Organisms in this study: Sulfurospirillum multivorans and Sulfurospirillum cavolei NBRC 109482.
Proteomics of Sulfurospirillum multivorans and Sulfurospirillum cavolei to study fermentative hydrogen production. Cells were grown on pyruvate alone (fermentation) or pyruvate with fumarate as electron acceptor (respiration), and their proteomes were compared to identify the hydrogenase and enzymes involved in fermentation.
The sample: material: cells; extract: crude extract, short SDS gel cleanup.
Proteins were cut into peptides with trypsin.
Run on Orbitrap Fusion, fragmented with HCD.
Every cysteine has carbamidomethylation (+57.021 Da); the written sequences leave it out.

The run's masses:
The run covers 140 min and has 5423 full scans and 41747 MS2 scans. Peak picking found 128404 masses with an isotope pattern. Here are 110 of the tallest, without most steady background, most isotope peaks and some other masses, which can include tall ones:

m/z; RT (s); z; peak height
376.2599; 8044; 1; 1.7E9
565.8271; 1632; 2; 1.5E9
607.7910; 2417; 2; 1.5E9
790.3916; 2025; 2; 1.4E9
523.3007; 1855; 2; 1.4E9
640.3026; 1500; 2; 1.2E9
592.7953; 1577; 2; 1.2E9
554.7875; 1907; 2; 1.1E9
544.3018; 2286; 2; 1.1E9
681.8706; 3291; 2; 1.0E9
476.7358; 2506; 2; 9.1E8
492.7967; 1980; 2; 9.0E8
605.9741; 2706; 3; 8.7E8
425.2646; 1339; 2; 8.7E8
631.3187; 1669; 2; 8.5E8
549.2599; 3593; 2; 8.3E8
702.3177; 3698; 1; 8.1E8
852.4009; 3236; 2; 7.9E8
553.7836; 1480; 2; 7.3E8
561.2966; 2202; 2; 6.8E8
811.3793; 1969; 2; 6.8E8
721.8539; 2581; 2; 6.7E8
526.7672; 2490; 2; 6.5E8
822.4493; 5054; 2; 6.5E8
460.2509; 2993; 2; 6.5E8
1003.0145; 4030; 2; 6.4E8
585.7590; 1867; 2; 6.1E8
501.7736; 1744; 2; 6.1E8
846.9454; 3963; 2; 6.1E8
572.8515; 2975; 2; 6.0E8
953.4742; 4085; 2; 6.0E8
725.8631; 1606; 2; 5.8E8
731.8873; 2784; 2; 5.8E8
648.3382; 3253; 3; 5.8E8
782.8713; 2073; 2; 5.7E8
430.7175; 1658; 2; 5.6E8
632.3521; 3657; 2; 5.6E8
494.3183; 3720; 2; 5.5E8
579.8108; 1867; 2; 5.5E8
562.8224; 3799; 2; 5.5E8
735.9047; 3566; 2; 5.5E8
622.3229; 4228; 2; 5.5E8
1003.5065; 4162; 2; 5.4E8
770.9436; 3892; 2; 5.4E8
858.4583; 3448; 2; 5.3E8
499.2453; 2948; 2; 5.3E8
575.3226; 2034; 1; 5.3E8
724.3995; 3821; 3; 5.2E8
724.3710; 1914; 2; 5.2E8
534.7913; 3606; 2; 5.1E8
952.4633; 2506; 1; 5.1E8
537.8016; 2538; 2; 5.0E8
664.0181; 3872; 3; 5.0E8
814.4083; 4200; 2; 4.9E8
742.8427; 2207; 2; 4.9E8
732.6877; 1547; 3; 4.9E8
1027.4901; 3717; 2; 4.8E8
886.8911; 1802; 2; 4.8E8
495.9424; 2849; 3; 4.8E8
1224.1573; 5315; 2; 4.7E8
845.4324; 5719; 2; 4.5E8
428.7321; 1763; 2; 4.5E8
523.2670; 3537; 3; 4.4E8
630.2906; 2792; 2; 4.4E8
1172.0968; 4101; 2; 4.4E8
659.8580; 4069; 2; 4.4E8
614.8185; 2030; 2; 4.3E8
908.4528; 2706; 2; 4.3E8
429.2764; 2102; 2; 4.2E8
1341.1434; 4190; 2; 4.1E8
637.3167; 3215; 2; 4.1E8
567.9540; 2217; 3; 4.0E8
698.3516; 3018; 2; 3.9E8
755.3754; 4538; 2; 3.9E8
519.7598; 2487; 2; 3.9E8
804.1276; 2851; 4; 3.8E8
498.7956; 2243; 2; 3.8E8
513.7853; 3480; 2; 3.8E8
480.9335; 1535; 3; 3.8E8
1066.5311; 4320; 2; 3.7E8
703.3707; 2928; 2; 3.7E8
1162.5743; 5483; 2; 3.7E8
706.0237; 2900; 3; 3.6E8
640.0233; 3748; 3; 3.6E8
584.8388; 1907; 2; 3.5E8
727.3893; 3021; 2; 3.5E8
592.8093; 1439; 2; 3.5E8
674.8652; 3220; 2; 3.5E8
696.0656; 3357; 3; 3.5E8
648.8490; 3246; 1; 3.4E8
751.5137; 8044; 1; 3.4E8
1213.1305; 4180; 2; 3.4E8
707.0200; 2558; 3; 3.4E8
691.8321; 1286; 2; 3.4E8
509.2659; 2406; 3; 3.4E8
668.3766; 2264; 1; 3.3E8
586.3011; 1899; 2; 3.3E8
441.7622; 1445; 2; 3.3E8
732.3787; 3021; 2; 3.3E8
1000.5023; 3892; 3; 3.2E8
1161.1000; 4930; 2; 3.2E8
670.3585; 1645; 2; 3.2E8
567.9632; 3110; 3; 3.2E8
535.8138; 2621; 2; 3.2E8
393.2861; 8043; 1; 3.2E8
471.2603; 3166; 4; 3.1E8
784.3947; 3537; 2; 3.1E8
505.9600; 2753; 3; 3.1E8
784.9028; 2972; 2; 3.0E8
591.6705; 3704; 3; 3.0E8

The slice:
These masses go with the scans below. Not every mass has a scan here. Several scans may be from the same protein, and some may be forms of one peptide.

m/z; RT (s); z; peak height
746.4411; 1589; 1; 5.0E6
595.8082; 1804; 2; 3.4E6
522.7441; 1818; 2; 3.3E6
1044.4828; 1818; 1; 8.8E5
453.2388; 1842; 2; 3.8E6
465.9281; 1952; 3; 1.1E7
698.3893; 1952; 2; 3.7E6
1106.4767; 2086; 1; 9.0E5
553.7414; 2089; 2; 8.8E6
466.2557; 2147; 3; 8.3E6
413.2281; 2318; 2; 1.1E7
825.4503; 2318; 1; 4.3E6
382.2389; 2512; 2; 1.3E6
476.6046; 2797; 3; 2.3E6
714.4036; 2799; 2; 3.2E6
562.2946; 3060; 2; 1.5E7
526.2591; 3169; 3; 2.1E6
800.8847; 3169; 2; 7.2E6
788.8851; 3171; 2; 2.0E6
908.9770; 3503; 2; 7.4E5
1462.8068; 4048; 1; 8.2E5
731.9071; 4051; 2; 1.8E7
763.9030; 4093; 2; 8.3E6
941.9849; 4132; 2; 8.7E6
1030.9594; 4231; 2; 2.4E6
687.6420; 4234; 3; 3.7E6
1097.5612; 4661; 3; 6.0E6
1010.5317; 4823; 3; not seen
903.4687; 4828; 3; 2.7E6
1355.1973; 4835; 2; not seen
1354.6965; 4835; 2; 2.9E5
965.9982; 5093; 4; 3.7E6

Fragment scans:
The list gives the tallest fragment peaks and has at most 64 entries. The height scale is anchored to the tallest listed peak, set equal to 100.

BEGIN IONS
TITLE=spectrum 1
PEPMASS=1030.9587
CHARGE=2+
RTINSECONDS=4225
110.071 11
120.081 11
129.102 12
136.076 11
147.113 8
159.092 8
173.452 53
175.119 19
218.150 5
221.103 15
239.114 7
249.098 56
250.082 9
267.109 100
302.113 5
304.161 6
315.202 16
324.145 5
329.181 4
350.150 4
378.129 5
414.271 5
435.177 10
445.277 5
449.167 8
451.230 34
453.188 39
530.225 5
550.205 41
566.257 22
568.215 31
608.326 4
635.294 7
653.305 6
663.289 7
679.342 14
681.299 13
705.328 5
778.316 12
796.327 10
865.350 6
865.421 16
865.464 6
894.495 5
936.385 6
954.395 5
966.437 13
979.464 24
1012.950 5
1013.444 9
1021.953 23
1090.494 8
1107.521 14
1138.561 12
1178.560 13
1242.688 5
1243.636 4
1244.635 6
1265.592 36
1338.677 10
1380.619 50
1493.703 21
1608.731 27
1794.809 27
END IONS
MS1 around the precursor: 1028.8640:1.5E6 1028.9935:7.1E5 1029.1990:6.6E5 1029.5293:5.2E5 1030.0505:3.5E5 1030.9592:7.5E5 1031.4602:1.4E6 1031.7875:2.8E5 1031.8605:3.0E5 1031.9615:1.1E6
First choice: EHWDIDSAQNWIDFER
Confidence: 99%
From: Serine--tRNA ligase (serS, A0AA86DYW1)
Fragment matches: imm. H at 110.071; imm. F at 120.081; imm. W at 159.092; y(1) at 175.119; a(2) at 239.114; b(2)-H2O at 249.098; b(2) at 267.109; int. WD at 302.113; y(2) at 304.161; int. HW at 324.145; b(3)-H2O at 435.177; y(3) at 451.230; b(3) at 453.188; int. WDID at 530.225; b(4)-H2O at 550.205; y(4) at 566.257; b(4) at 568.215; a(5) at 653.305; b(5)-H2O at 663.289; y(5) at 679.342; b(5) at 681.299; b(6)-H2O at 778.316; b(6) at 796.327; b(7)-H2O at 865.350; y(6) at 865.421; b(8)-H2O at 936.385; b(8) at 954.395; y(15)^2 at 966.437; y(7) at 979.464; precursor-H2O^2 at 1021.953; y(8)-NH3 at 1090.494; y(8) at 1107.521; y(9) at 1178.560; y(10) at 1265.592; y(11) at 1380.619; y(12) at 1493.703; y(13) at 1608.731; y(14) at 1794.809

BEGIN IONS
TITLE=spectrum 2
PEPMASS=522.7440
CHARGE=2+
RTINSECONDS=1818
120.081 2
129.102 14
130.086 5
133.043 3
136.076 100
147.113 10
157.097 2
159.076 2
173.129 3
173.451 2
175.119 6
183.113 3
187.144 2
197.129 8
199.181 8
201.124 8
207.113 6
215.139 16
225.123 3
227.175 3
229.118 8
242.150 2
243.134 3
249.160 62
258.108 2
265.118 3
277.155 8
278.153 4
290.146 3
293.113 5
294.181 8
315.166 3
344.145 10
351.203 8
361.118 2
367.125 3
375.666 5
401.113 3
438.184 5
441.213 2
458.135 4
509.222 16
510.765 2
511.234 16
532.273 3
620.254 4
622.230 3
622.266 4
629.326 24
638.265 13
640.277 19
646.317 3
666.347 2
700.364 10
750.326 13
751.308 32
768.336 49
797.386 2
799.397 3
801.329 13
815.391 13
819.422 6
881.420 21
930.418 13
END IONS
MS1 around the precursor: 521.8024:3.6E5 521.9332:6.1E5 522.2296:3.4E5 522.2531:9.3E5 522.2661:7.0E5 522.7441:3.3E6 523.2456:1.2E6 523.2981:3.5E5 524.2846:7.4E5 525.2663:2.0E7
First choice: YLQECGFK
Confidence: 99%
From: CoA-binding protein, YccU-like (SMUL_1609, A0AA86E2L4)
Fragment matches: imm. F at 120.081; y(1)-H2O at 129.102; y(1)-NH3 at 130.086; imm. C(cam) at 133.043; imm. Y at 136.076; y(1) at 147.113; int. LQ at 242.150; a(2) at 249.160; int. QE at 258.108; b(2) at 277.155; y(2) at 294.181; y(3) at 351.203; y(6)-H2O^2 at 375.666; y(7)^2 at 441.213; y(4) at 511.234; y(5)-H2O at 622.266; y(5) at 640.277; y(6)-H2O at 750.326; b(6) at 751.308; y(6) at 768.336; y(7) at 881.420

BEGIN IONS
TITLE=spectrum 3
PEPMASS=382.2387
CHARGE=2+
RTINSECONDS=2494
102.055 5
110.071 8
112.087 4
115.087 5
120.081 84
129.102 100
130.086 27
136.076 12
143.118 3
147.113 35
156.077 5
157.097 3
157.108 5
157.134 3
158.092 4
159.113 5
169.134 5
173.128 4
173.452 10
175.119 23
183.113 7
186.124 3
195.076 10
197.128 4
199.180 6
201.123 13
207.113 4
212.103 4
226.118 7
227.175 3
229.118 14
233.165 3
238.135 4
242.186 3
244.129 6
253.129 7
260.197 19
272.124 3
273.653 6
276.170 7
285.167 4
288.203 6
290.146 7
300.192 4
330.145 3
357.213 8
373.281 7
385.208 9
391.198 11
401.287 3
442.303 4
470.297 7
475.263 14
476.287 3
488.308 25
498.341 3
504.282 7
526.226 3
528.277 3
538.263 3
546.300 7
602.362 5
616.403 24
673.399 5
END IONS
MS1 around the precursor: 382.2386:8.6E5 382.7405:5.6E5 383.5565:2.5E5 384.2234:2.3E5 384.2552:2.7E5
First choice: GYVALLK
Confidence: 30%
Not ruled out: GSVFILK, 25%
Fragment matches, taking the likeliest candidate: y(1)-H2O at 129.102; y(1)-NH3 at 130.086; imm. Y at 136.076; y(1) at 147.113; y(2)-H2O at 242.186; y(2) at 260.197; y(3) at 373.281; b(4) at 391.198; a(5) at 476.287; b(5) at 504.282

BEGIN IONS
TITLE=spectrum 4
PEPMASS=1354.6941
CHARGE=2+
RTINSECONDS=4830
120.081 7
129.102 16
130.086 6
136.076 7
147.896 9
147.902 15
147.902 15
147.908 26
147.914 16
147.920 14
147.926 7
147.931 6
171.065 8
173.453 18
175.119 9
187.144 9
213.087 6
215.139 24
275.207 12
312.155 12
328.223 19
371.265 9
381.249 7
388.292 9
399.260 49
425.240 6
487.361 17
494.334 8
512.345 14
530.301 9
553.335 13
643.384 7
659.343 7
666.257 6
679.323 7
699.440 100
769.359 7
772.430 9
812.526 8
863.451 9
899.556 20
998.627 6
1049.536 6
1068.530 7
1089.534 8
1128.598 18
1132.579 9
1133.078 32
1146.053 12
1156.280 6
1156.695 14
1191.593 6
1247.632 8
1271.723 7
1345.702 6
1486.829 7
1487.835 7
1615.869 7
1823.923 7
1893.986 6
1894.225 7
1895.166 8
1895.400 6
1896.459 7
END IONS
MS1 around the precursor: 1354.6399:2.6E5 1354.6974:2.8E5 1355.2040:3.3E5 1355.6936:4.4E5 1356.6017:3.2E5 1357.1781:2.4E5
First choice: TLIAIMENYQMEDGTVSIPDVLKK
Confidence: 99%
From: Serine--tRNA ligase (serS, A0AA86DYW1)
Fragment matches: y(1)-H2O at 129.102; y(1)-NH3 at 130.086; imm. Y at 136.076; a(2) at 187.144; int. PD at 213.087; b(2) at 215.139; y(2) at 275.207; int. PDV at 312.155; b(3) at 328.223; y(3)-NH3 at 371.265; b(4)-H2O at 381.249; y(3) at 388.292; b(4) at 399.260; int. IPDV at 425.240; y(4) at 487.361; b(5)-H2O at 494.334; b(5) at 512.345; int. PDVLK at 553.335; b(6) at 643.384; y(6) at 699.440; b(7) at 772.430; y(7) at 812.526; y(8) at 899.556; y(9) at 998.627; b(9) at 1049.536; y(11) at 1156.695; y(22)^2 at 1247.632; y(12) at 1271.723; precursor-H2O^2 at 1345.702

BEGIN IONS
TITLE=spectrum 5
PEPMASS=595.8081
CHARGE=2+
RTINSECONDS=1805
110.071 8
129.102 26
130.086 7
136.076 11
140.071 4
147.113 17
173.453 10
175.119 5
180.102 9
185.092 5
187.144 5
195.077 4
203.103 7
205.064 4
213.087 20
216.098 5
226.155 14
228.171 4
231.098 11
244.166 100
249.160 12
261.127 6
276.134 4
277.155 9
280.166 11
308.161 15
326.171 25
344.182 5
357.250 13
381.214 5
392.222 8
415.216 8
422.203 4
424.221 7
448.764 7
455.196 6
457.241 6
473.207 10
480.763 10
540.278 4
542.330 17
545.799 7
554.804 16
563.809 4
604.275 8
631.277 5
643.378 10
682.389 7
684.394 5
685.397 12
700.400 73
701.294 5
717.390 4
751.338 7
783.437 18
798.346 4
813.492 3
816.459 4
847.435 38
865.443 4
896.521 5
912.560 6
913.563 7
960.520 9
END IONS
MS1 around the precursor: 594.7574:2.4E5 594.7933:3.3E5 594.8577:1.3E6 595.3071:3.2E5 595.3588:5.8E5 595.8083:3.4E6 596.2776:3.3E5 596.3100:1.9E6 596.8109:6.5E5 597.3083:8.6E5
First choice: ETLM[Oxidation]GTGQLPK
Confidence: 99%
From: Serine--tRNA ligase (serS, A0AA86DYW1)
Fragment matches: y(1)-H2O at 129.102; y(1)-NH3 at 130.086; y(1) at 147.113; a(2) at 203.103; int. M[Oxidation]G at 205.064; b(2)-H2O at 213.087; int. GTG at 216.098; y(2)-H2O at 226.155; b(2) at 231.098; y(2) at 244.166; int. LM[Oxidation] at 261.127; b(3)-H2O at 326.171; b(3) at 344.182; y(3) at 357.250; y(8)-CH4SO^2 at 392.222; y(8)-H2O^2 at 415.216; y(8)^2 at 424.221; y(9)-CH4SO^2 at 448.764; b(4)-H2O at 473.207; y(9)^2 at 480.763; y(5) at 542.330; precursor-CH4SO^2 at 563.809; b(6)-H2O at 631.277; y(6) at 643.378; y(7)-H2O at 682.389; y(7) at 700.400; y(8)-CH4SO at 783.437; y(8) at 847.435; y(9)-CH4SO at 896.521; y(9) at 960.520

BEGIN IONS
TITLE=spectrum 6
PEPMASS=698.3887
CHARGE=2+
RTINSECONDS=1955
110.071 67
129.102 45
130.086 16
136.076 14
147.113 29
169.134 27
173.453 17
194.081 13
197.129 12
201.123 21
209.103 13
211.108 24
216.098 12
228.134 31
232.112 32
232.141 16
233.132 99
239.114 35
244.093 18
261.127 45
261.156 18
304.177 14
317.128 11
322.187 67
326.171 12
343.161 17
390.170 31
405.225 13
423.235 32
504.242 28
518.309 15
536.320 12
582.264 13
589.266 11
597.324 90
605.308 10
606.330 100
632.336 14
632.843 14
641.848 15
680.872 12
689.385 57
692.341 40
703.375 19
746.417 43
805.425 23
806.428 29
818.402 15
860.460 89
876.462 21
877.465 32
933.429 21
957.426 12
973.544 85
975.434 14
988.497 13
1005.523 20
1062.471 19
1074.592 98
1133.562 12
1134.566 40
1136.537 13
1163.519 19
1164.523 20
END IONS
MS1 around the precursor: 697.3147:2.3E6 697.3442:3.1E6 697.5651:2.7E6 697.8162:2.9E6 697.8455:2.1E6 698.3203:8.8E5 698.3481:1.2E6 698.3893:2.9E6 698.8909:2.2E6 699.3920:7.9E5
First choice: LAHTLNGSSLAVGR
Confidence: 99%
From: Serine--tRNA ligase (serS, A0AA86DYW1)
Fragment matches: imm. H at 110.071; int. SL at 201.123; int. AH at 209.103; int. LN at 228.134; y(2) at 232.141; int. HT at 239.114; b(3)-H2O at 304.177; b(3) at 322.187; b(4)-H2O at 405.225; b(4) at 423.235; b(5)-H2O at 518.309; b(5) at 536.320; y(12)-H2O^2 at 597.324; y(12)^2 at 606.330; y(13)-H2O^2 at 632.843; y(13)^2 at 641.848; y(8) at 746.417; y(9) at 860.460; y(10) at 973.544; y(11) at 1074.592
Looks chimeric with: M[Oxidation]IEQAISAQQMK [z=2] - y(1) at 147.113; b(2) at 261.127; b(3) at 390.170; b(5) at 589.266; y(5) at 605.308; y(6) at 692.341; y(7) at 805.425; y(8) at 876.462; y(10) at 1133.562

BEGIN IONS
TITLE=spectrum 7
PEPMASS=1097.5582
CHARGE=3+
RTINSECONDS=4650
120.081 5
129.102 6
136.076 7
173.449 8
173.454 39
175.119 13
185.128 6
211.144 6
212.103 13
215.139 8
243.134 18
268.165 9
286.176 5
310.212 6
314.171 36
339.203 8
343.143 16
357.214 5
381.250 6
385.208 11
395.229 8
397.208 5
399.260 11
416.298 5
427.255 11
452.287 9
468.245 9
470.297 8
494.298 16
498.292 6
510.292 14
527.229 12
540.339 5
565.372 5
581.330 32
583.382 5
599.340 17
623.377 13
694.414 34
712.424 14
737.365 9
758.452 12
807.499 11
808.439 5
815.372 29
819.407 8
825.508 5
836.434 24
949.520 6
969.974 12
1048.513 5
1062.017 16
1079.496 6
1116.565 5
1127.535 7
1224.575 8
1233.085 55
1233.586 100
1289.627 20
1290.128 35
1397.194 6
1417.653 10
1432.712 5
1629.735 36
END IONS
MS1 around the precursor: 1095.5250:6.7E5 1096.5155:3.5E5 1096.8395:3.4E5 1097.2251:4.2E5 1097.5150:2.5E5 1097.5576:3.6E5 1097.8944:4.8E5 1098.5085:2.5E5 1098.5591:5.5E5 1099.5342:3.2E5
First choice: LEALATIIPNMPSPLVPDGEDENDNVELKR at M+1
Confidence: 55%
Not ruled out: LEALATIIPN[Deamidated]MPSPLVPDGEDENDNVELKR, 35%
From: Serine--tRNA ligase (serS, A0AA86DYW1)
Fragment matches, taking the likeliest candidate: y(1) at 175.119; int. AL at 185.128; int. IP at 211.144; int. PN at 212.103; a(2) at 215.139; b(2) at 243.134; a(3) at 286.176; int. PLV at 310.212; b(3) at 314.171; int. PNM at 343.143; int. ALAT at 357.214; int. EALA at 385.208; int. PSPL at 395.229; a(4) at 399.260; y(3) at 416.298; b(4) at 427.255; a(5) at 470.297; int. PSPLV at 494.298; b(5) at 498.292; int. PNMPS at 527.229; b(6)-H2O at 581.330; b(6) at 599.340; b(7)-H2O at 694.414; b(7) at 712.424; y(6) at 758.452; b(8)-H2O at 807.499; y(14)^2 at 815.372; b(8) at 825.508; y(17)^2 at 969.974; y(19)^2 at 1062.017; y(9) at 1116.565; y(20)^2 at 1127.535; y(22)-NH3^2 at 1224.575; y(22)^2 at 1233.085; y(22)^2 M+1 at 1233.586; y(23)^2 at 1289.627; y(23)^2 M+1 at 1290.128; y(12) at 1417.653; y(14) at 1629.735

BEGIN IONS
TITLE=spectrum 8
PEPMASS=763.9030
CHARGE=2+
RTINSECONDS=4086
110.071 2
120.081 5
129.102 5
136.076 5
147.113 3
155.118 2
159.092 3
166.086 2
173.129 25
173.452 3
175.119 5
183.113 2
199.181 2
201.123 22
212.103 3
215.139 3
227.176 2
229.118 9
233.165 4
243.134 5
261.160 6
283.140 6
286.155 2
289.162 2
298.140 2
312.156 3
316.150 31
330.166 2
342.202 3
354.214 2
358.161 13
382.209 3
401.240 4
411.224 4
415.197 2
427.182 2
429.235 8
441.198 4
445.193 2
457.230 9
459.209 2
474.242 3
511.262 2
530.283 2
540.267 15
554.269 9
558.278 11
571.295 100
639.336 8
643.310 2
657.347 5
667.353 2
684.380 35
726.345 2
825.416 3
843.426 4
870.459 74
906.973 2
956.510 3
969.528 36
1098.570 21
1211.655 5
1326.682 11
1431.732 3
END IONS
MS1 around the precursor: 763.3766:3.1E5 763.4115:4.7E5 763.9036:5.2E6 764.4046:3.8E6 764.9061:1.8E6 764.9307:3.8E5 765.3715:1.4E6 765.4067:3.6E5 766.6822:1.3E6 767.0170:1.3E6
First choice: TVDLEVWLPGQNR
Confidence: 99%
From: Serine--tRNA ligase (serS, A0AA86DYW1)
Fragment matches: imm. W at 159.092; a(2) at 173.129; y(1) at 175.119; b(2)-H2O at 183.113; b(2) at 201.123; int. LE-CO at 215.139; int. DL at 229.118; int. LE at 243.134; int. PGQ at 283.140; int. VW at 286.155; y(2) at 289.162; b(3)-H2O at 298.140; b(3) at 316.150; int. LEV at 342.202; int. DLE at 358.161; a(4) at 401.240; b(4)-H2O at 411.224; int. EVW at 415.197; b(4) at 429.235; int. VDLE at 457.230; y(4) at 474.242; a(5) at 530.283; b(5)-H2O at 540.267; y(5)-NH3 at 554.269; b(5) at 558.278; y(5) at 571.295; b(6)-H2O at 639.336; b(6) at 657.347; y(6)-NH3 at 667.353; y(6) at 684.380; b(7)-H2O at 825.416; b(7) at 843.426; y(7) at 870.459; b(8) at 956.510; y(8) at 969.528; y(9) at 1098.570; y(10) at 1211.655; y(11) at 1326.682

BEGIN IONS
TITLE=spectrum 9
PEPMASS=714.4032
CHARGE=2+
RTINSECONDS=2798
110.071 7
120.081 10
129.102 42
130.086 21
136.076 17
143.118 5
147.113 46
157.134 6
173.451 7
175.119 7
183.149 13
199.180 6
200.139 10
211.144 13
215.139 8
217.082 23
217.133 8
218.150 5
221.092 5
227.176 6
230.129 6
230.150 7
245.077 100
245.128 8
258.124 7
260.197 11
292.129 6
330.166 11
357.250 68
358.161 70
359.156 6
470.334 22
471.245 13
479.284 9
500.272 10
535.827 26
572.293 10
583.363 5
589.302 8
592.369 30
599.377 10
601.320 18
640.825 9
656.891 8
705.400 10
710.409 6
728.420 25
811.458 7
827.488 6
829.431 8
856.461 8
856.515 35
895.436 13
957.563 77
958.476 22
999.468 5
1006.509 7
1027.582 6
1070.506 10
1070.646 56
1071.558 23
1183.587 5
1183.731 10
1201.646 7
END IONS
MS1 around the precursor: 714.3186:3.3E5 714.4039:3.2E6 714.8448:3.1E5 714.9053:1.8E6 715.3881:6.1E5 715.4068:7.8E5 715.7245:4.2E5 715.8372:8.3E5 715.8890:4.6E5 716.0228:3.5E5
First choice: DEILTKEELPLK
Confidence: 99%
From: Serine--tRNA ligase (serS, A0AA86DYW1)
Fragment matches: y(1)-H2O at 129.102; y(1)-NH3 at 130.086; y(1) at 147.113; int. LP-CO at 183.149; int. IL-CO at 199.180; int. LP at 211.144; int. LT at 215.139; a(2) at 217.082; int. IL at 227.176; int. TK at 230.150; b(2) at 245.077; y(2) at 260.197; a(3) at 330.166; y(3) at 357.250; b(3) at 358.161; y(4) at 470.334; b(4) at 471.245; y(8)^2 at 479.284; int. KEEL at 500.272; y(9)^2 at 535.827; b(5) at 572.293; y(10)-H2O^2 at 583.363; y(10)^2 at 592.369; y(5) at 599.377; y(11)^2 at 656.891; precursor-H2O^2 at 705.400; y(6)-H2O at 710.409; y(6) at 728.420; b(7) at 829.431; y(7) at 856.515; y(8) at 957.563; b(8) at 958.476; y(9) at 1070.646; b(9) at 1071.558; y(10) at 1183.731

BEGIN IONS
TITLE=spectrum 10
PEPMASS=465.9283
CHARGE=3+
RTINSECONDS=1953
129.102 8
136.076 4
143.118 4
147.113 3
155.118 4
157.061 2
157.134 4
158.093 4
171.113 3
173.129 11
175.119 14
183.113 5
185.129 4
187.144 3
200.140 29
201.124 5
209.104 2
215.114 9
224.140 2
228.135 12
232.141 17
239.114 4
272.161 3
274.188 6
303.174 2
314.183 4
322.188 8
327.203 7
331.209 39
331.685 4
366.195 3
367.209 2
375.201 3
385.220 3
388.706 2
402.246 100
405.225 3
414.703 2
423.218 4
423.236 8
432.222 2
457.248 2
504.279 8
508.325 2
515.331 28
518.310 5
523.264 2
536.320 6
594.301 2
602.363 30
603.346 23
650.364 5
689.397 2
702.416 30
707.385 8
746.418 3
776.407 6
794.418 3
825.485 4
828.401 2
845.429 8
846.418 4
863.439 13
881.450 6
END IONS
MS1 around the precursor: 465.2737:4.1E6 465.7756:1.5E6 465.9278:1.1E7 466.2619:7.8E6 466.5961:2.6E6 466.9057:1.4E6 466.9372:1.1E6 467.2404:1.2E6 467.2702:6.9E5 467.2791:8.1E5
The same neutral mass as scan 6, in a different charge state and at about the same time. Recurring here: that scan's b(3), b(4), b(5), y(2) and y(8).
First choice: LAHTLNGSSLAVGR
Confidence: 99%
From: Serine--tRNA ligase (serS, A0AA86DYW1)
Fragment matches: int. AV-CO at 143.118; a(2) at 157.134; y(1)-NH3 at 158.093; int. AV at 171.113; int. SL-CO at 173.129; y(1) at 175.119; int. SL-H2O at 183.113; b(2) at 185.129; int. SL at 201.124; int. AH at 209.104; y(2)-NH3 at 215.114; y(2) at 232.141; int. HT at 239.114; int. SLA at 272.161; y(3)-NH3 at 314.183; b(3) at 322.188; y(3) at 331.209; y(4)-NH3 at 385.220; b(8)-H2O^2 at 388.706; y(4) at 402.246; b(4)-H2O at 405.225; b(4) at 423.236; b(9)-H2O^2 at 432.222; a(5) at 508.325; y(5) at 515.331; b(5)-H2O at 518.310; b(5) at 536.320; y(6) at 602.363; b(6) at 650.364; y(7) at 689.397; b(7) at 707.385; y(8) at 746.418; b(8)-H2O at 776.407; b(8) at 794.418; b(9)-H2O at 863.439; b(9) at 881.450
Looks chimeric with: NLVVTEVR [z=2] - b(2) at 228.135; y(2) at 274.188; b(3) at 327.203; y(4) at 504.279; y(5) at 603.346; y(6) at 702.416

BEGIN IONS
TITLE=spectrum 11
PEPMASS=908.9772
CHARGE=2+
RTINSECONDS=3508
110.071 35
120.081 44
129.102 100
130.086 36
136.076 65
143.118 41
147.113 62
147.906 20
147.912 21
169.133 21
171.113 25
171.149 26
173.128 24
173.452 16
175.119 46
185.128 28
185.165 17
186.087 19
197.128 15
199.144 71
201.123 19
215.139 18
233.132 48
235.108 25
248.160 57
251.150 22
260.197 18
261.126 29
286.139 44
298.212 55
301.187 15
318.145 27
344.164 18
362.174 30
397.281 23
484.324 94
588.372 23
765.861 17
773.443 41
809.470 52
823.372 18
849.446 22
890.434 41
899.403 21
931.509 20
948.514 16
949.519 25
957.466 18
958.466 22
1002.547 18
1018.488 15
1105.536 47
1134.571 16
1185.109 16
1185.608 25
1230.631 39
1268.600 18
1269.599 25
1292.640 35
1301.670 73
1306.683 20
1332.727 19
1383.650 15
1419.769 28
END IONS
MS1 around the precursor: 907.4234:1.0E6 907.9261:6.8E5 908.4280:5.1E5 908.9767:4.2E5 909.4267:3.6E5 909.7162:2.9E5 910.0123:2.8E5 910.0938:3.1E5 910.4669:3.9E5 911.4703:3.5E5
First choice: no peptide assigned

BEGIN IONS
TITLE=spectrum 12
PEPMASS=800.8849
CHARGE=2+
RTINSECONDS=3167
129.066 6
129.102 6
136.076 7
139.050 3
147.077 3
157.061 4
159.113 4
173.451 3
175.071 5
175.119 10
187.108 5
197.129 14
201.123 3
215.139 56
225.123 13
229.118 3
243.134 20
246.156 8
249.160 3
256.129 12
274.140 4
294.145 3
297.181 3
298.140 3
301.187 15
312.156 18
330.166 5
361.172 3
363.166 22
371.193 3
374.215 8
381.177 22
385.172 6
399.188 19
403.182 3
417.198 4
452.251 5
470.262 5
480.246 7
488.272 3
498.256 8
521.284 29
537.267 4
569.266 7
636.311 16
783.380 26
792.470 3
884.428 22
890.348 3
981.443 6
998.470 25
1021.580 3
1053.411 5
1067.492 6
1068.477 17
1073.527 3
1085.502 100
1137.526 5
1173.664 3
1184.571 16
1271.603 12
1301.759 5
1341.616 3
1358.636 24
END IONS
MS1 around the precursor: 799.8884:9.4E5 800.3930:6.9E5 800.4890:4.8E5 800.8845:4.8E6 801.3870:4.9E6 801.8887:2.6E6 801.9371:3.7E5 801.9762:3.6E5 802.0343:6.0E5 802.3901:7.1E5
First choice: EISSVSNTFDFQAR
Confidence: 99%
From: Serine--tRNA ligase (serS, A0AA86DYW1)
Fragment matches: int. SS-CO at 147.077; int. SS-H2O at 157.061; int. SV-CO at 159.113; int. SS at 175.071; y(1) at 175.119; int. SV at 187.108; int. IS at 201.123; a(2) at 215.139; b(2)-H2O at 225.123; b(2) at 243.134; y(2) at 246.156; int. SSV-H2O at 256.129; int. SSV at 274.140; b(3)-H2O at 312.156; b(3) at 330.166; int. SSVS at 361.172; int. NTF at 363.166; y(3) at 374.215; b(4)-H2O at 399.188; b(4) at 417.198; b(5)-H2O at 498.256; y(4) at 521.284; y(5) at 636.311; y(6) at 783.380; y(7) at 884.428; y(8)-NH3 at 981.443; y(8) at 998.470; y(9)-H2O at 1067.492; y(9)-NH3 at 1068.477; y(9) at 1085.502; y(10) at 1184.571; y(11) at 1271.603; y(12)-NH3 at 1341.616; y(12) at 1358.636

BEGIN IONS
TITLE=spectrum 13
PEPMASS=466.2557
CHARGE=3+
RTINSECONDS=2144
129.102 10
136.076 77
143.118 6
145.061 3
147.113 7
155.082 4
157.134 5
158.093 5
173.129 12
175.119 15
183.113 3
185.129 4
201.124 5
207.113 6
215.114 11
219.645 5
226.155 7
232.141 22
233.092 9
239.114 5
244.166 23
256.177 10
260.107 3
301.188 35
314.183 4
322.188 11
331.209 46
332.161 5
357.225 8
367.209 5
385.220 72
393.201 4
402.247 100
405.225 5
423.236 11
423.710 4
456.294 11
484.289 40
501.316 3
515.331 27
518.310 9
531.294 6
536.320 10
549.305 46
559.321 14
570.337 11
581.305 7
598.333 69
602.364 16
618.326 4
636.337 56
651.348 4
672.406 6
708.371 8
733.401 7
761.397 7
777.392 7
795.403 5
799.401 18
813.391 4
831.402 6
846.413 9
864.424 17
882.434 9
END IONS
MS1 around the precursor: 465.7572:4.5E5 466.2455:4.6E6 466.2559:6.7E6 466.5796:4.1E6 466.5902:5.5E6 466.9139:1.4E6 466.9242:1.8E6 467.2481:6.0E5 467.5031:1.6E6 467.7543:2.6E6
Compared with scan 10, this peptide measures about 0.98 Da heavier. The peaks in common include scan 10's b(4), b(5), y(1), y(2), y(3), y(4), y(5) and y(6). Shifted by that mass: scan 10's b(6) to 651.348, b(7) to 708.371, b(8) to 795.403, b(9) to 882.434.
First choice: LAHTLN[Deamidated]GSSLAVGR
Confidence: 99%
From: Serine--tRNA ligase (serS, A0AA86DYW1)
Fragment matches: int. GS at 145.061; a(2) at 157.134; y(1)-NH3 at 158.093; int. SL-CO at 173.129; y(1) at 175.119; int. SL-H2O at 183.113; b(2) at 185.129; int. SL at 201.124; y(2)-NH3 at 215.114; y(2) at 232.141; int. HT at 239.114; y(3)-NH3 at 314.183; b(3) at 322.188; y(3) at 331.209; y(4)-NH3 at 385.220; y(4) at 402.247; b(4)-H2O at 405.225; b(4) at 423.236; y(5) at 515.331; b(5)-H2O at 518.310; b(5) at 536.320; y(6) at 602.364; b(6) at 651.348; b(7) at 708.371; b(8)-H2O at 777.392; b(8) at 795.403; b(9)-H2O at 864.424; b(9) at 882.434

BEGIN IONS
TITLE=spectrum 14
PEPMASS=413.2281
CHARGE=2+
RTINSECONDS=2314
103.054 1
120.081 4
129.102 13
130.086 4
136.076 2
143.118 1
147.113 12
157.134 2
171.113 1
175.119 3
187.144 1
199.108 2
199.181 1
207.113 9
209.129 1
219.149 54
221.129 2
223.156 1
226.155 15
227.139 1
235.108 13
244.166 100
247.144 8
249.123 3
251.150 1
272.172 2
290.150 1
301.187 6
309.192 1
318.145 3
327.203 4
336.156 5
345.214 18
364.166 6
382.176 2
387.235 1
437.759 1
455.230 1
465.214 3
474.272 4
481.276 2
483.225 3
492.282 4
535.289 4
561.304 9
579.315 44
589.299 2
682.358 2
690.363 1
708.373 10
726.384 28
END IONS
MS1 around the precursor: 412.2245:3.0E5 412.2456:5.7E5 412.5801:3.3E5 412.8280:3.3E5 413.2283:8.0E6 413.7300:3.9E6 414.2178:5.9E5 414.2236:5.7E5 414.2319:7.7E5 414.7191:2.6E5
First choice: VFSFTPK
Confidence: 99%
From: Serine--tRNA ligase (serS, A0AA86DYW1)
Fragment matches: imm. F at 120.081; y(1)-H2O at 129.102; y(1)-NH3 at 130.086; y(1) at 147.113; int. TP-CO at 171.113; int. TP at 199.108; int. FS-CO at 207.113; a(2) at 219.149; int. FT-CO at 221.129; y(2)-H2O at 226.155; y(2)-NH3 at 227.139; int. FS at 235.108; y(2) at 244.166; b(2) at 247.144; int. FT at 249.123; int. SFT-H2O at 318.145; y(3)-H2O at 327.203; int. SFT at 336.156; y(3) at 345.214; int. FSF-H2O at 364.166; int. FSF at 382.176; y(4)-H2O at 474.272; int. FSFT at 483.225; y(4) at 492.282; y(5)-H2O at 561.304; y(5) at 579.315; y(6)-H2O at 708.373; y(6) at 726.384

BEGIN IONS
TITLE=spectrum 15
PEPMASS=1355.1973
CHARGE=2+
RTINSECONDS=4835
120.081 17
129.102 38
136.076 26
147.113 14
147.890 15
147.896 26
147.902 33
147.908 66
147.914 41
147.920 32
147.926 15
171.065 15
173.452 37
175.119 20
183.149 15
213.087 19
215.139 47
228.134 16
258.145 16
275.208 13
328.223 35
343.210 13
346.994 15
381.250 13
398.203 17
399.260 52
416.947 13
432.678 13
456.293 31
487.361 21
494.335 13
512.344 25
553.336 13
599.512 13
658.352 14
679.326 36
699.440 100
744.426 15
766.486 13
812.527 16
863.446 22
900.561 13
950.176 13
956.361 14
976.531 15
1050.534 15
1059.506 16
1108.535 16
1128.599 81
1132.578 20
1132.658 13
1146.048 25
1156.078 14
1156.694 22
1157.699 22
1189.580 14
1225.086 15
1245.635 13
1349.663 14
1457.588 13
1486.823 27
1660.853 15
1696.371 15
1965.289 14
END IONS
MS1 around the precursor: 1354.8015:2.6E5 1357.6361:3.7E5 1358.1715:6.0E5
First choice: TLIAIMENYQ[Deamidated]MEDGTVSIPDVLKK
Confidence: 45%
Not ruled out: TLIAIMENYQMEDGTVSIPDVLKK at M+1, 40%; TLIAIMEN[Deamidated]YQMEDGTVSIPDVLKK, 5%
From: Serine--tRNA ligase (serS, A0AA86DYW1)
Fragment matches, taking the likeliest candidate: y(1)-H2O at 129.102; imm. Y at 136.076; y(1) at 147.113; b(2) at 215.139; int. GTV at 258.145; y(2) at 275.208; b(3) at 328.223; b(4)-H2O at 381.250; b(4) at 399.260; y(4) at 487.361; b(5)-H2O at 494.335; b(5) at 512.344; int. PDVLK at 553.336; y(6) at 699.440; y(7) at 812.527; y(11) at 1156.694; y(11) M+1 at 1157.699; y(15) at 1660.853

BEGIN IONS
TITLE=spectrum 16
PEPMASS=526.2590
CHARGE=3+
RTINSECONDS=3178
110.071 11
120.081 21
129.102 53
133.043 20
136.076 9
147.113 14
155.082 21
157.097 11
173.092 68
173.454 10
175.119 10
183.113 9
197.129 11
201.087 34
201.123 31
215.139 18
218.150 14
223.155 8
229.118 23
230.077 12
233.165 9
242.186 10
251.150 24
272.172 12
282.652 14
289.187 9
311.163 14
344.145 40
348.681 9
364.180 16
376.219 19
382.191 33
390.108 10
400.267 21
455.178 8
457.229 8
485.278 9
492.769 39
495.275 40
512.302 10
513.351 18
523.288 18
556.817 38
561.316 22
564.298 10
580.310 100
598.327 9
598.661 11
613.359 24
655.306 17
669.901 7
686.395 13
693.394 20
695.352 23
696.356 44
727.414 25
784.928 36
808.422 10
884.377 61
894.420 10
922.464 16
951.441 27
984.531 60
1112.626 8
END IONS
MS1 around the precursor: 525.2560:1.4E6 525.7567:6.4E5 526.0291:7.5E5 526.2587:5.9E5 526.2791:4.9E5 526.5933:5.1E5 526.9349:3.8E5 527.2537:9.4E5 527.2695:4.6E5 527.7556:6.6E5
First choice: HLMLCGGDLGFSAAK
Confidence: 99%
From: Serine--tRNA ligase (serS, A0AA86DYW1)
Fragment matches: imm. H at 110.071; imm. F at 120.081; y(1)-H2O at 129.102; imm. C(cam) at 133.043; y(1) at 147.113; y(2)-NH3 at 201.123; y(2) at 218.150; a(2) at 223.155; int. GGD at 230.077; b(2) at 251.150; y(3) at 289.187; b(3)-H2O at 364.180; y(4) at 376.219; b(3) at 382.191; int. CGGD at 390.108; b(4) at 495.275; y(5) at 523.288; y(6) at 580.310; b(5) at 655.306; y(7) at 693.394; y(8) at 808.422; b(8) at 884.377; y(10) at 922.464

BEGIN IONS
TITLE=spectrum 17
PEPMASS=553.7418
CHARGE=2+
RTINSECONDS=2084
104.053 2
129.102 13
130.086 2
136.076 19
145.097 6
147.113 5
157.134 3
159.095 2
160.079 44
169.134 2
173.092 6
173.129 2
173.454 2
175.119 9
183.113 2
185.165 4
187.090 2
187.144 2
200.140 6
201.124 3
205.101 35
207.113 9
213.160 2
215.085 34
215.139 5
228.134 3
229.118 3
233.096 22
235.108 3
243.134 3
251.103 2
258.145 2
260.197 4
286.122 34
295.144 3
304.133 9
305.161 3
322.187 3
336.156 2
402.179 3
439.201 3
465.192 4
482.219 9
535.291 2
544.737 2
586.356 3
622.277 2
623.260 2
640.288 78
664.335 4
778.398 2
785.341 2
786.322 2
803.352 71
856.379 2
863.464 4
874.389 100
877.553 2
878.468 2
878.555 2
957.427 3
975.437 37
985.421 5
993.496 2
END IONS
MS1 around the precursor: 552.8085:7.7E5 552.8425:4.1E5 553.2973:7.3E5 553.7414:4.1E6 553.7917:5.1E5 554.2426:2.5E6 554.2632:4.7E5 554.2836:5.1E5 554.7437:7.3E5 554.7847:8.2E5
First choice: MTAYSACFR
Confidence: 99%
From: Serine--tRNA ligase (serS, A0AA86DYW1)
Fragment matches: imm. M at 104.053; imm. Y at 136.076; int. TA-CO at 145.097; int. TA at 173.092; y(1) at 175.119; a(2) at 205.101; int. AY-CO at 207.113; b(2)-H2O at 215.085; b(2) at 233.096; int. AY at 235.108; int. YS at 251.103; b(3)-H2O at 286.122; b(3) at 304.133; y(2)-NH3 at 305.161; y(2) at 322.187; int. TAY at 336.156; y(6)^2 at 402.179; y(3)-NH3 at 465.192; y(3) at 482.219; precursor-H2O^2 at 544.737; y(5)-H2O at 622.277; y(5)-NH3 at 623.260; y(5) at 640.288; y(6)-H2O at 785.341; y(6)-NH3 at 786.322; y(6) at 803.352; y(7)-H2O at 856.379; y(7) at 874.389; y(8)-H2O at 957.427; y(8) at 975.437

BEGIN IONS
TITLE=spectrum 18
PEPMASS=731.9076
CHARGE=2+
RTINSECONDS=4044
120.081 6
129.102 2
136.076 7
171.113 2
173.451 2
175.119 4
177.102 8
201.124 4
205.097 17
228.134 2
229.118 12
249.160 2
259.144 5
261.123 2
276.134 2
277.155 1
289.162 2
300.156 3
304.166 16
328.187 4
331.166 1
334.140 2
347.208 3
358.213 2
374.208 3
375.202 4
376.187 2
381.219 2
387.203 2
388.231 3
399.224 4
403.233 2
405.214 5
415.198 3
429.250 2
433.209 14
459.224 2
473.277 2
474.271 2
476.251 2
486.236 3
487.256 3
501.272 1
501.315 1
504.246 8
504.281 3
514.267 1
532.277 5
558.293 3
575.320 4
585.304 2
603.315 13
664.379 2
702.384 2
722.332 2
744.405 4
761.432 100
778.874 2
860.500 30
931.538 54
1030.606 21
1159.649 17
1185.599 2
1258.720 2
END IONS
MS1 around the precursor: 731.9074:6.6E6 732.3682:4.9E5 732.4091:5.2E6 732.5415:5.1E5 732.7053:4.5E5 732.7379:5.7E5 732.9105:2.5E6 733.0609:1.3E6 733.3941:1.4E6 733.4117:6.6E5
First choice: GFVEVAVPYIVNR
Confidence: 99%
From: Serine--tRNA ligase (serS, A0AA86DYW1)
Fragment matches: imm. F at 120.081; imm. Y at 136.076; int. VA at 171.113; y(1) at 175.119; a(2) at 177.102; int. VE-CO at 201.124; b(2) at 205.097; int. VE at 229.118; int. YI-CO at 249.160; int. PY at 261.123; int. YI at 277.155; y(2) at 289.162; int. EVA at 300.156; b(3) at 304.166; int. VEV at 328.187; int. PYI at 374.208; int. FVE at 376.187; y(6)^2 at 381.219; y(3) at 388.231; int. VEVA at 399.224; a(4) at 405.214; b(4)-H2O at 415.198; b(4) at 433.209; int. VPYI at 473.277; y(4) at 501.315; a(5) at 504.281; b(5)-H2O at 514.267; b(5) at 532.277; a(6) at 575.320; b(6)-H2O at 585.304; b(6) at 603.315; y(5) at 664.379; b(7) at 702.384; y(6)-NH3 at 744.405; y(6) at 761.432; y(7) at 860.500; y(8) at 931.538; y(9) at 1030.606; y(10) at 1159.649; y(11) at 1258.720

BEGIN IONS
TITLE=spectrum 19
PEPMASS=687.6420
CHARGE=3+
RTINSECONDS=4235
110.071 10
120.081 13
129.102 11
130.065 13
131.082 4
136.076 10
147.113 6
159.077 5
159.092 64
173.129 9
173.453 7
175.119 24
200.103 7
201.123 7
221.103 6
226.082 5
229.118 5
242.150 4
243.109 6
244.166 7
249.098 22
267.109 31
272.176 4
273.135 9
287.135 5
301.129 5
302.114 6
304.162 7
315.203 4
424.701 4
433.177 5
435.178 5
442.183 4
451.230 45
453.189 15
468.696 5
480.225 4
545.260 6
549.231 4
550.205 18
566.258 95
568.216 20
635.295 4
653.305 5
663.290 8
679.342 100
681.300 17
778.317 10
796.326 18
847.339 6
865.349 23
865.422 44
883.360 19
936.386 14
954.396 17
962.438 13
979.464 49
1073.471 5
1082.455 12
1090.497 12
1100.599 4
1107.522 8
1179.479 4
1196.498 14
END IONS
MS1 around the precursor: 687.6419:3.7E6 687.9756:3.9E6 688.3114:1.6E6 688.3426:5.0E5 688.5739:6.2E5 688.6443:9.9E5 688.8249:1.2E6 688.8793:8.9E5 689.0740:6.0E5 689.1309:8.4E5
Same neutral mass as scan 1, in a different charge state and at about the same time. Recurring here: that scan's y(1), y(2), y(3), y(4), y(5), y(6), y(7) and y(8).
First choice: EHWDIDSAQNWIDFER
Confidence: 99%
From: Serine--tRNA ligase (serS, A0AA86DYW1)
Fragment matches: imm. H at 110.071; imm. F at 120.081; int. SA-CO at 131.082; int. SA at 159.077; imm. W at 159.092; y(1) at 175.119; int. AQ at 200.103; int. DI-CO at 201.123; int. DI at 229.118; int. QN at 243.109; b(2)-H2O at 249.098; b(2) at 267.109; int. NW-CO at 273.135; y(2)-NH3 at 287.135; int. NW at 301.129; int. WD at 302.114; y(2) at 304.162; y(6)-NH3^2 at 424.701; b(7)-H2O^2 at 433.177; b(3)-H2O at 435.178; b(7)^2 at 442.183; y(3) at 451.230; b(3) at 453.189; b(8)-H2O^2 at 468.696; y(8)-H2O^2 at 545.260; y(4)-NH3 at 549.231; b(4)-H2O at 550.205; y(4) at 566.258; b(4) at 568.216; a(5) at 653.305; b(5)-H2O at 663.290; y(5) at 679.342; b(5) at 681.300; b(6)-H2O at 778.317; b(6) at 796.326; b(7)-H2O at 865.349; y(6) at 865.422; b(7) at 883.360; b(8)-H2O at 936.386; b(8) at 954.396; y(7)-NH3 at 962.438; y(7) at 979.464; b(9) at 1082.455; y(8)-NH3 at 1090.497; y(8) at 1107.522; b(10)-NH3 at 1179.479; b(10) at 1196.498

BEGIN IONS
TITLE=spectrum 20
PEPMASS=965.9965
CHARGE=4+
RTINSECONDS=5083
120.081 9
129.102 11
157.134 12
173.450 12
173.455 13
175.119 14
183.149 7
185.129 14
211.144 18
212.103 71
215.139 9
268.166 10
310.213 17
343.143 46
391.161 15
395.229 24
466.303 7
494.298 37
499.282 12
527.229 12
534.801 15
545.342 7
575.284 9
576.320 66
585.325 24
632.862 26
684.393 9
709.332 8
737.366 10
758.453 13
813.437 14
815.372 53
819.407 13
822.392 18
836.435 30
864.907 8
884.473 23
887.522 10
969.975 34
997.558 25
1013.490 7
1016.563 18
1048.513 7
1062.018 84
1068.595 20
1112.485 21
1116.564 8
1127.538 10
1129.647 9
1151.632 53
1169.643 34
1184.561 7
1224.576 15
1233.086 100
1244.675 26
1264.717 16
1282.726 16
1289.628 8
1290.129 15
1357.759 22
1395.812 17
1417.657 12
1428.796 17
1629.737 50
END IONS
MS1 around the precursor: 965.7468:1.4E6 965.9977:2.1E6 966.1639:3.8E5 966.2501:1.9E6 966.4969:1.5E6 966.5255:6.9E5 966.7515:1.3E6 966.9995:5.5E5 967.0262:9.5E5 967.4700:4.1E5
First choice: ALEEKLEALATIIPNMPSPLVPDGEDENDNVELKR at M+1
Confidence: 99%
From: Serine--tRNA ligase (serS, A0AA86DYW1)
Fragment matches: a(2) at 157.134; y(1) at 175.119; int. IP-CO at 183.149; b(2) at 185.129; int. IP at 211.144; int. PN at 212.103; int. TI at 215.139; int. PLV at 310.213; int. PNM at 343.143; int. PSPL at 395.229; int. PSPLV at 494.298; b(9)^2 at 499.282; int. PNMPS at 527.229; b(10)^2 at 534.801; y(4) at 545.342; b(11)-H2O^2 at 576.320; b(11)^2 at 585.325; b(12)-H2O^2 at 632.862; b(6) at 684.393; y(12)^2 at 709.332; y(6) at 758.453; b(7) at 813.437; y(14)^2 at 815.372; y(22)^3 at 822.392; y(15)^2 at 864.907; b(8) at 884.473; y(17)^2 at 969.975; b(9) at 997.558; y(18)^2 at 1013.490; y(19)^2 at 1062.018; b(10) at 1068.595; y(9) at 1116.564; y(20)^2 at 1127.538; b(11)-H2O at 1151.632; b(11) at 1169.643; y(21)^2 at 1184.561; y(22)-NH3^2 at 1224.576; y(22)^2 at 1233.086; b(12)-H2O at 1264.717; b(12) at 1282.726; y(23)^2 at 1289.628; y(23)^2 M+1 at 1290.129; b(13) at 1395.812; y(12) at 1417.657; y(14) at 1629.737

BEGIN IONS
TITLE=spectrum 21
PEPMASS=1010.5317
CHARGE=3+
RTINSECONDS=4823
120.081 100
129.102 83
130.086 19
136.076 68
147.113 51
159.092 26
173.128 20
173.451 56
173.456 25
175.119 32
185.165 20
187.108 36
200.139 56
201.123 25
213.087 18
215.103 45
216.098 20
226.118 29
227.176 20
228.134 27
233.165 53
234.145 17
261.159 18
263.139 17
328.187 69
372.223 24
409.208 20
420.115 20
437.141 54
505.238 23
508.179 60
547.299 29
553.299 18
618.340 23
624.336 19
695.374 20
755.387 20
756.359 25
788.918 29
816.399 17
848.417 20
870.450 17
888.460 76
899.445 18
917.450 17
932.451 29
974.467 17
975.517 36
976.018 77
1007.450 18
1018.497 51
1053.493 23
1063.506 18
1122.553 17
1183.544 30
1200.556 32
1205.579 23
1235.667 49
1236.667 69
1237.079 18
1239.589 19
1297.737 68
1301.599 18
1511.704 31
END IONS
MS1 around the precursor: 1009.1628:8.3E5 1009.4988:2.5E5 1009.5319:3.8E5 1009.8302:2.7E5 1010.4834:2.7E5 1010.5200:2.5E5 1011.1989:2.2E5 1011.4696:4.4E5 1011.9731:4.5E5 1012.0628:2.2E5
First choice: unassigned
Several fragments fit a peptide of similar m/z: NIYRPGDTTPTGCSPDVFCLEELFDK [z=3] - y(1) at 147.113; b(2) at 228.134; y(3) at 409.208; b(4) at 547.299; b(7) at 816.399; b(8) at 917.450; b(9) at 1018.497; y(8) at 1053.493; y(9) at 1200.556; y(12) at 1511.704

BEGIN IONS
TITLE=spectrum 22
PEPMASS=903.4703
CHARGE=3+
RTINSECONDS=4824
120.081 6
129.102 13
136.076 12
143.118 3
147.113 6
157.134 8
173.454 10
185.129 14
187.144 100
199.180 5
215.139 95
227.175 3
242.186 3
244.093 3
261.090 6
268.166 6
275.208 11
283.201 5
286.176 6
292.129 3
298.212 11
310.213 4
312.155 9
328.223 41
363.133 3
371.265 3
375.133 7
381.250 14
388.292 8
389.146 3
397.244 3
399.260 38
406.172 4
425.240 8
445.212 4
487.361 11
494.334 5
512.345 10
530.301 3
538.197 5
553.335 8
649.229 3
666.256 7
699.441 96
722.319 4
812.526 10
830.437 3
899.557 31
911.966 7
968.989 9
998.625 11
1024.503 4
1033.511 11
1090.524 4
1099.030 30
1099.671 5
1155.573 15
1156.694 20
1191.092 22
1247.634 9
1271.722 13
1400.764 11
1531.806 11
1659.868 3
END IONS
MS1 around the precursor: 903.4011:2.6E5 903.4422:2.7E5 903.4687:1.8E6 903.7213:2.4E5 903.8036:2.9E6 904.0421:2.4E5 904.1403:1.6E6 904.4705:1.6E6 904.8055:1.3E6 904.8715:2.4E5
Same neutral mass as scan 4, in a different charge state and at about the same time. The peaks in common include scan 4's y(4), y(6), y(7), y(8), y(9), y(11), y(12) and y(22)^2.
First choice: TLIAIMENYQMEDGTVSIPDVLKK
Confidence: 99%
From: Serine--tRNA ligase (serS, A0AA86DYW1)
Fragment matches: y(1)-H2O at 129.102; imm. Y at 136.076; y(1) at 147.113; int. IA-CO at 157.134; int. IA at 185.129; a(2) at 187.144; int. LI-CO at 199.180; b(2) at 215.139; int. LI at 227.175; int. LK at 242.186; int. EN at 244.093; int. ME at 261.090; y(2) at 275.208; int. YQ at 292.129; int. LIA at 298.212; b(3)-H2O at 310.213; int. PDV at 312.155; b(3) at 328.223; y(3)-NH3 at 371.265; int. MEN at 375.133; b(4)-H2O at 381.250; y(3) at 388.292; int. QME at 389.146; int. VSIP at 397.244; b(4) at 399.260; int. NYQ at 406.172; int. IPDV at 425.240; int. AIME at 445.212; y(4) at 487.361; b(5)-H2O at 494.334; b(5) at 512.345; int. MENY at 538.197; int. PDVLK at 553.335; y(6) at 699.441; y(7) at 812.526; y(15)^2 at 830.437; y(8) at 899.557; y(16)^2 at 911.966; y(17)^2 at 968.989; y(9) at 998.625; y(18)-H2O^2 at 1024.503; y(18)^2 at 1033.511; y(19)-NH3^2 at 1090.524; y(19)^2 at 1099.030; y(10) at 1099.671; y(20)^2 at 1155.573; y(11) at 1156.694; y(21)^2 at 1191.092; y(22)^2 at 1247.634; y(12) at 1271.722; y(13) at 1400.764; y(14) at 1531.806; y(15) at 1659.868

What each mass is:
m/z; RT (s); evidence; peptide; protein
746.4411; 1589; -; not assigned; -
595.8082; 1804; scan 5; ETLM[Oxidation]GTGQLPK; serS
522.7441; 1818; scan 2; YLQECGFK; CoA-binding protein, YccU-like (A0AA86E2L4)
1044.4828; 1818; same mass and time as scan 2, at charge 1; YLQECGFK; CoA-binding protein, YccU-like (A0AA86E2L4)
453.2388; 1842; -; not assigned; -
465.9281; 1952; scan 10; LAHTLNGSSLAVGR; serS
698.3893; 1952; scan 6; LAHTLNGSSLAVGR; serS
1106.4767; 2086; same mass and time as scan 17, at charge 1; MTAYSACFR; serS
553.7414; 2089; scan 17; MTAYSACFR; serS
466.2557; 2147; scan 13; LAHTLN[Deamidated]GSSLAVGR; serS
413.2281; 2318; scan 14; VFSFTPK; serS
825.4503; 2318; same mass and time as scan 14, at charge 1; VFSFTPK; serS
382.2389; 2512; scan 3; GYVALLK (only a guess); -
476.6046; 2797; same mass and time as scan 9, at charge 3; DEILTKEELPLK; serS
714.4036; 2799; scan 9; DEILTKEELPLK; serS
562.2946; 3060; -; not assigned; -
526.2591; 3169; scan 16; HLMLCGGDLGFSAAK; serS
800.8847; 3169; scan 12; EISSVSNTFDFQAR; serS
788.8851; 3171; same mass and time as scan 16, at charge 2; HLMLCGGDLGFSAAK; serS
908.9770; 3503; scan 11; not assigned; -
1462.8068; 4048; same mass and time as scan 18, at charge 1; GFVEVAVPYIVNR; serS
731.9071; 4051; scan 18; GFVEVAVPYIVNR; serS
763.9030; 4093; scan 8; TVDLEVWLPGQNR; serS
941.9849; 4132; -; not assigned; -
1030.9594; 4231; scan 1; EHWDIDSAQNWIDFER; serS
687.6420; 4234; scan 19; EHWDIDSAQNWIDFER; serS
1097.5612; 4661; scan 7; LEALATIIPNMPSPLVPDGEDENDNVELKR at M+1 (uncertain); serS
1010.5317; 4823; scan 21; not assigned; -
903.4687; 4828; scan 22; TLIAIMENYQMEDGTVSIPDVLKK; serS
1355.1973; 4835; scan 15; TLIAIMENYQ[Deamidated]MEDGTVSIPDVLKK (uncertain); serS
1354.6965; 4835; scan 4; TLIAIMENYQMEDGTVSIPDVLKK; serS
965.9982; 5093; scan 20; ALEEKLEALATIIPNMPSPLVPDGEDENDNVELKR at M+1; serS

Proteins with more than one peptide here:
- Scans 1, 4, 5, 6, 7, 8, 9, 10, 12, 13, 14, 15, 16, 17, 18, 19, 20 and 22: 13 peptides of Serine--tRNA ligase (serS, A0AA86DYW1). These scans cover residues 92-126, 132-154, 189-212, 241-261, 318-345, 348-361 and 375-412 of its 414 residues.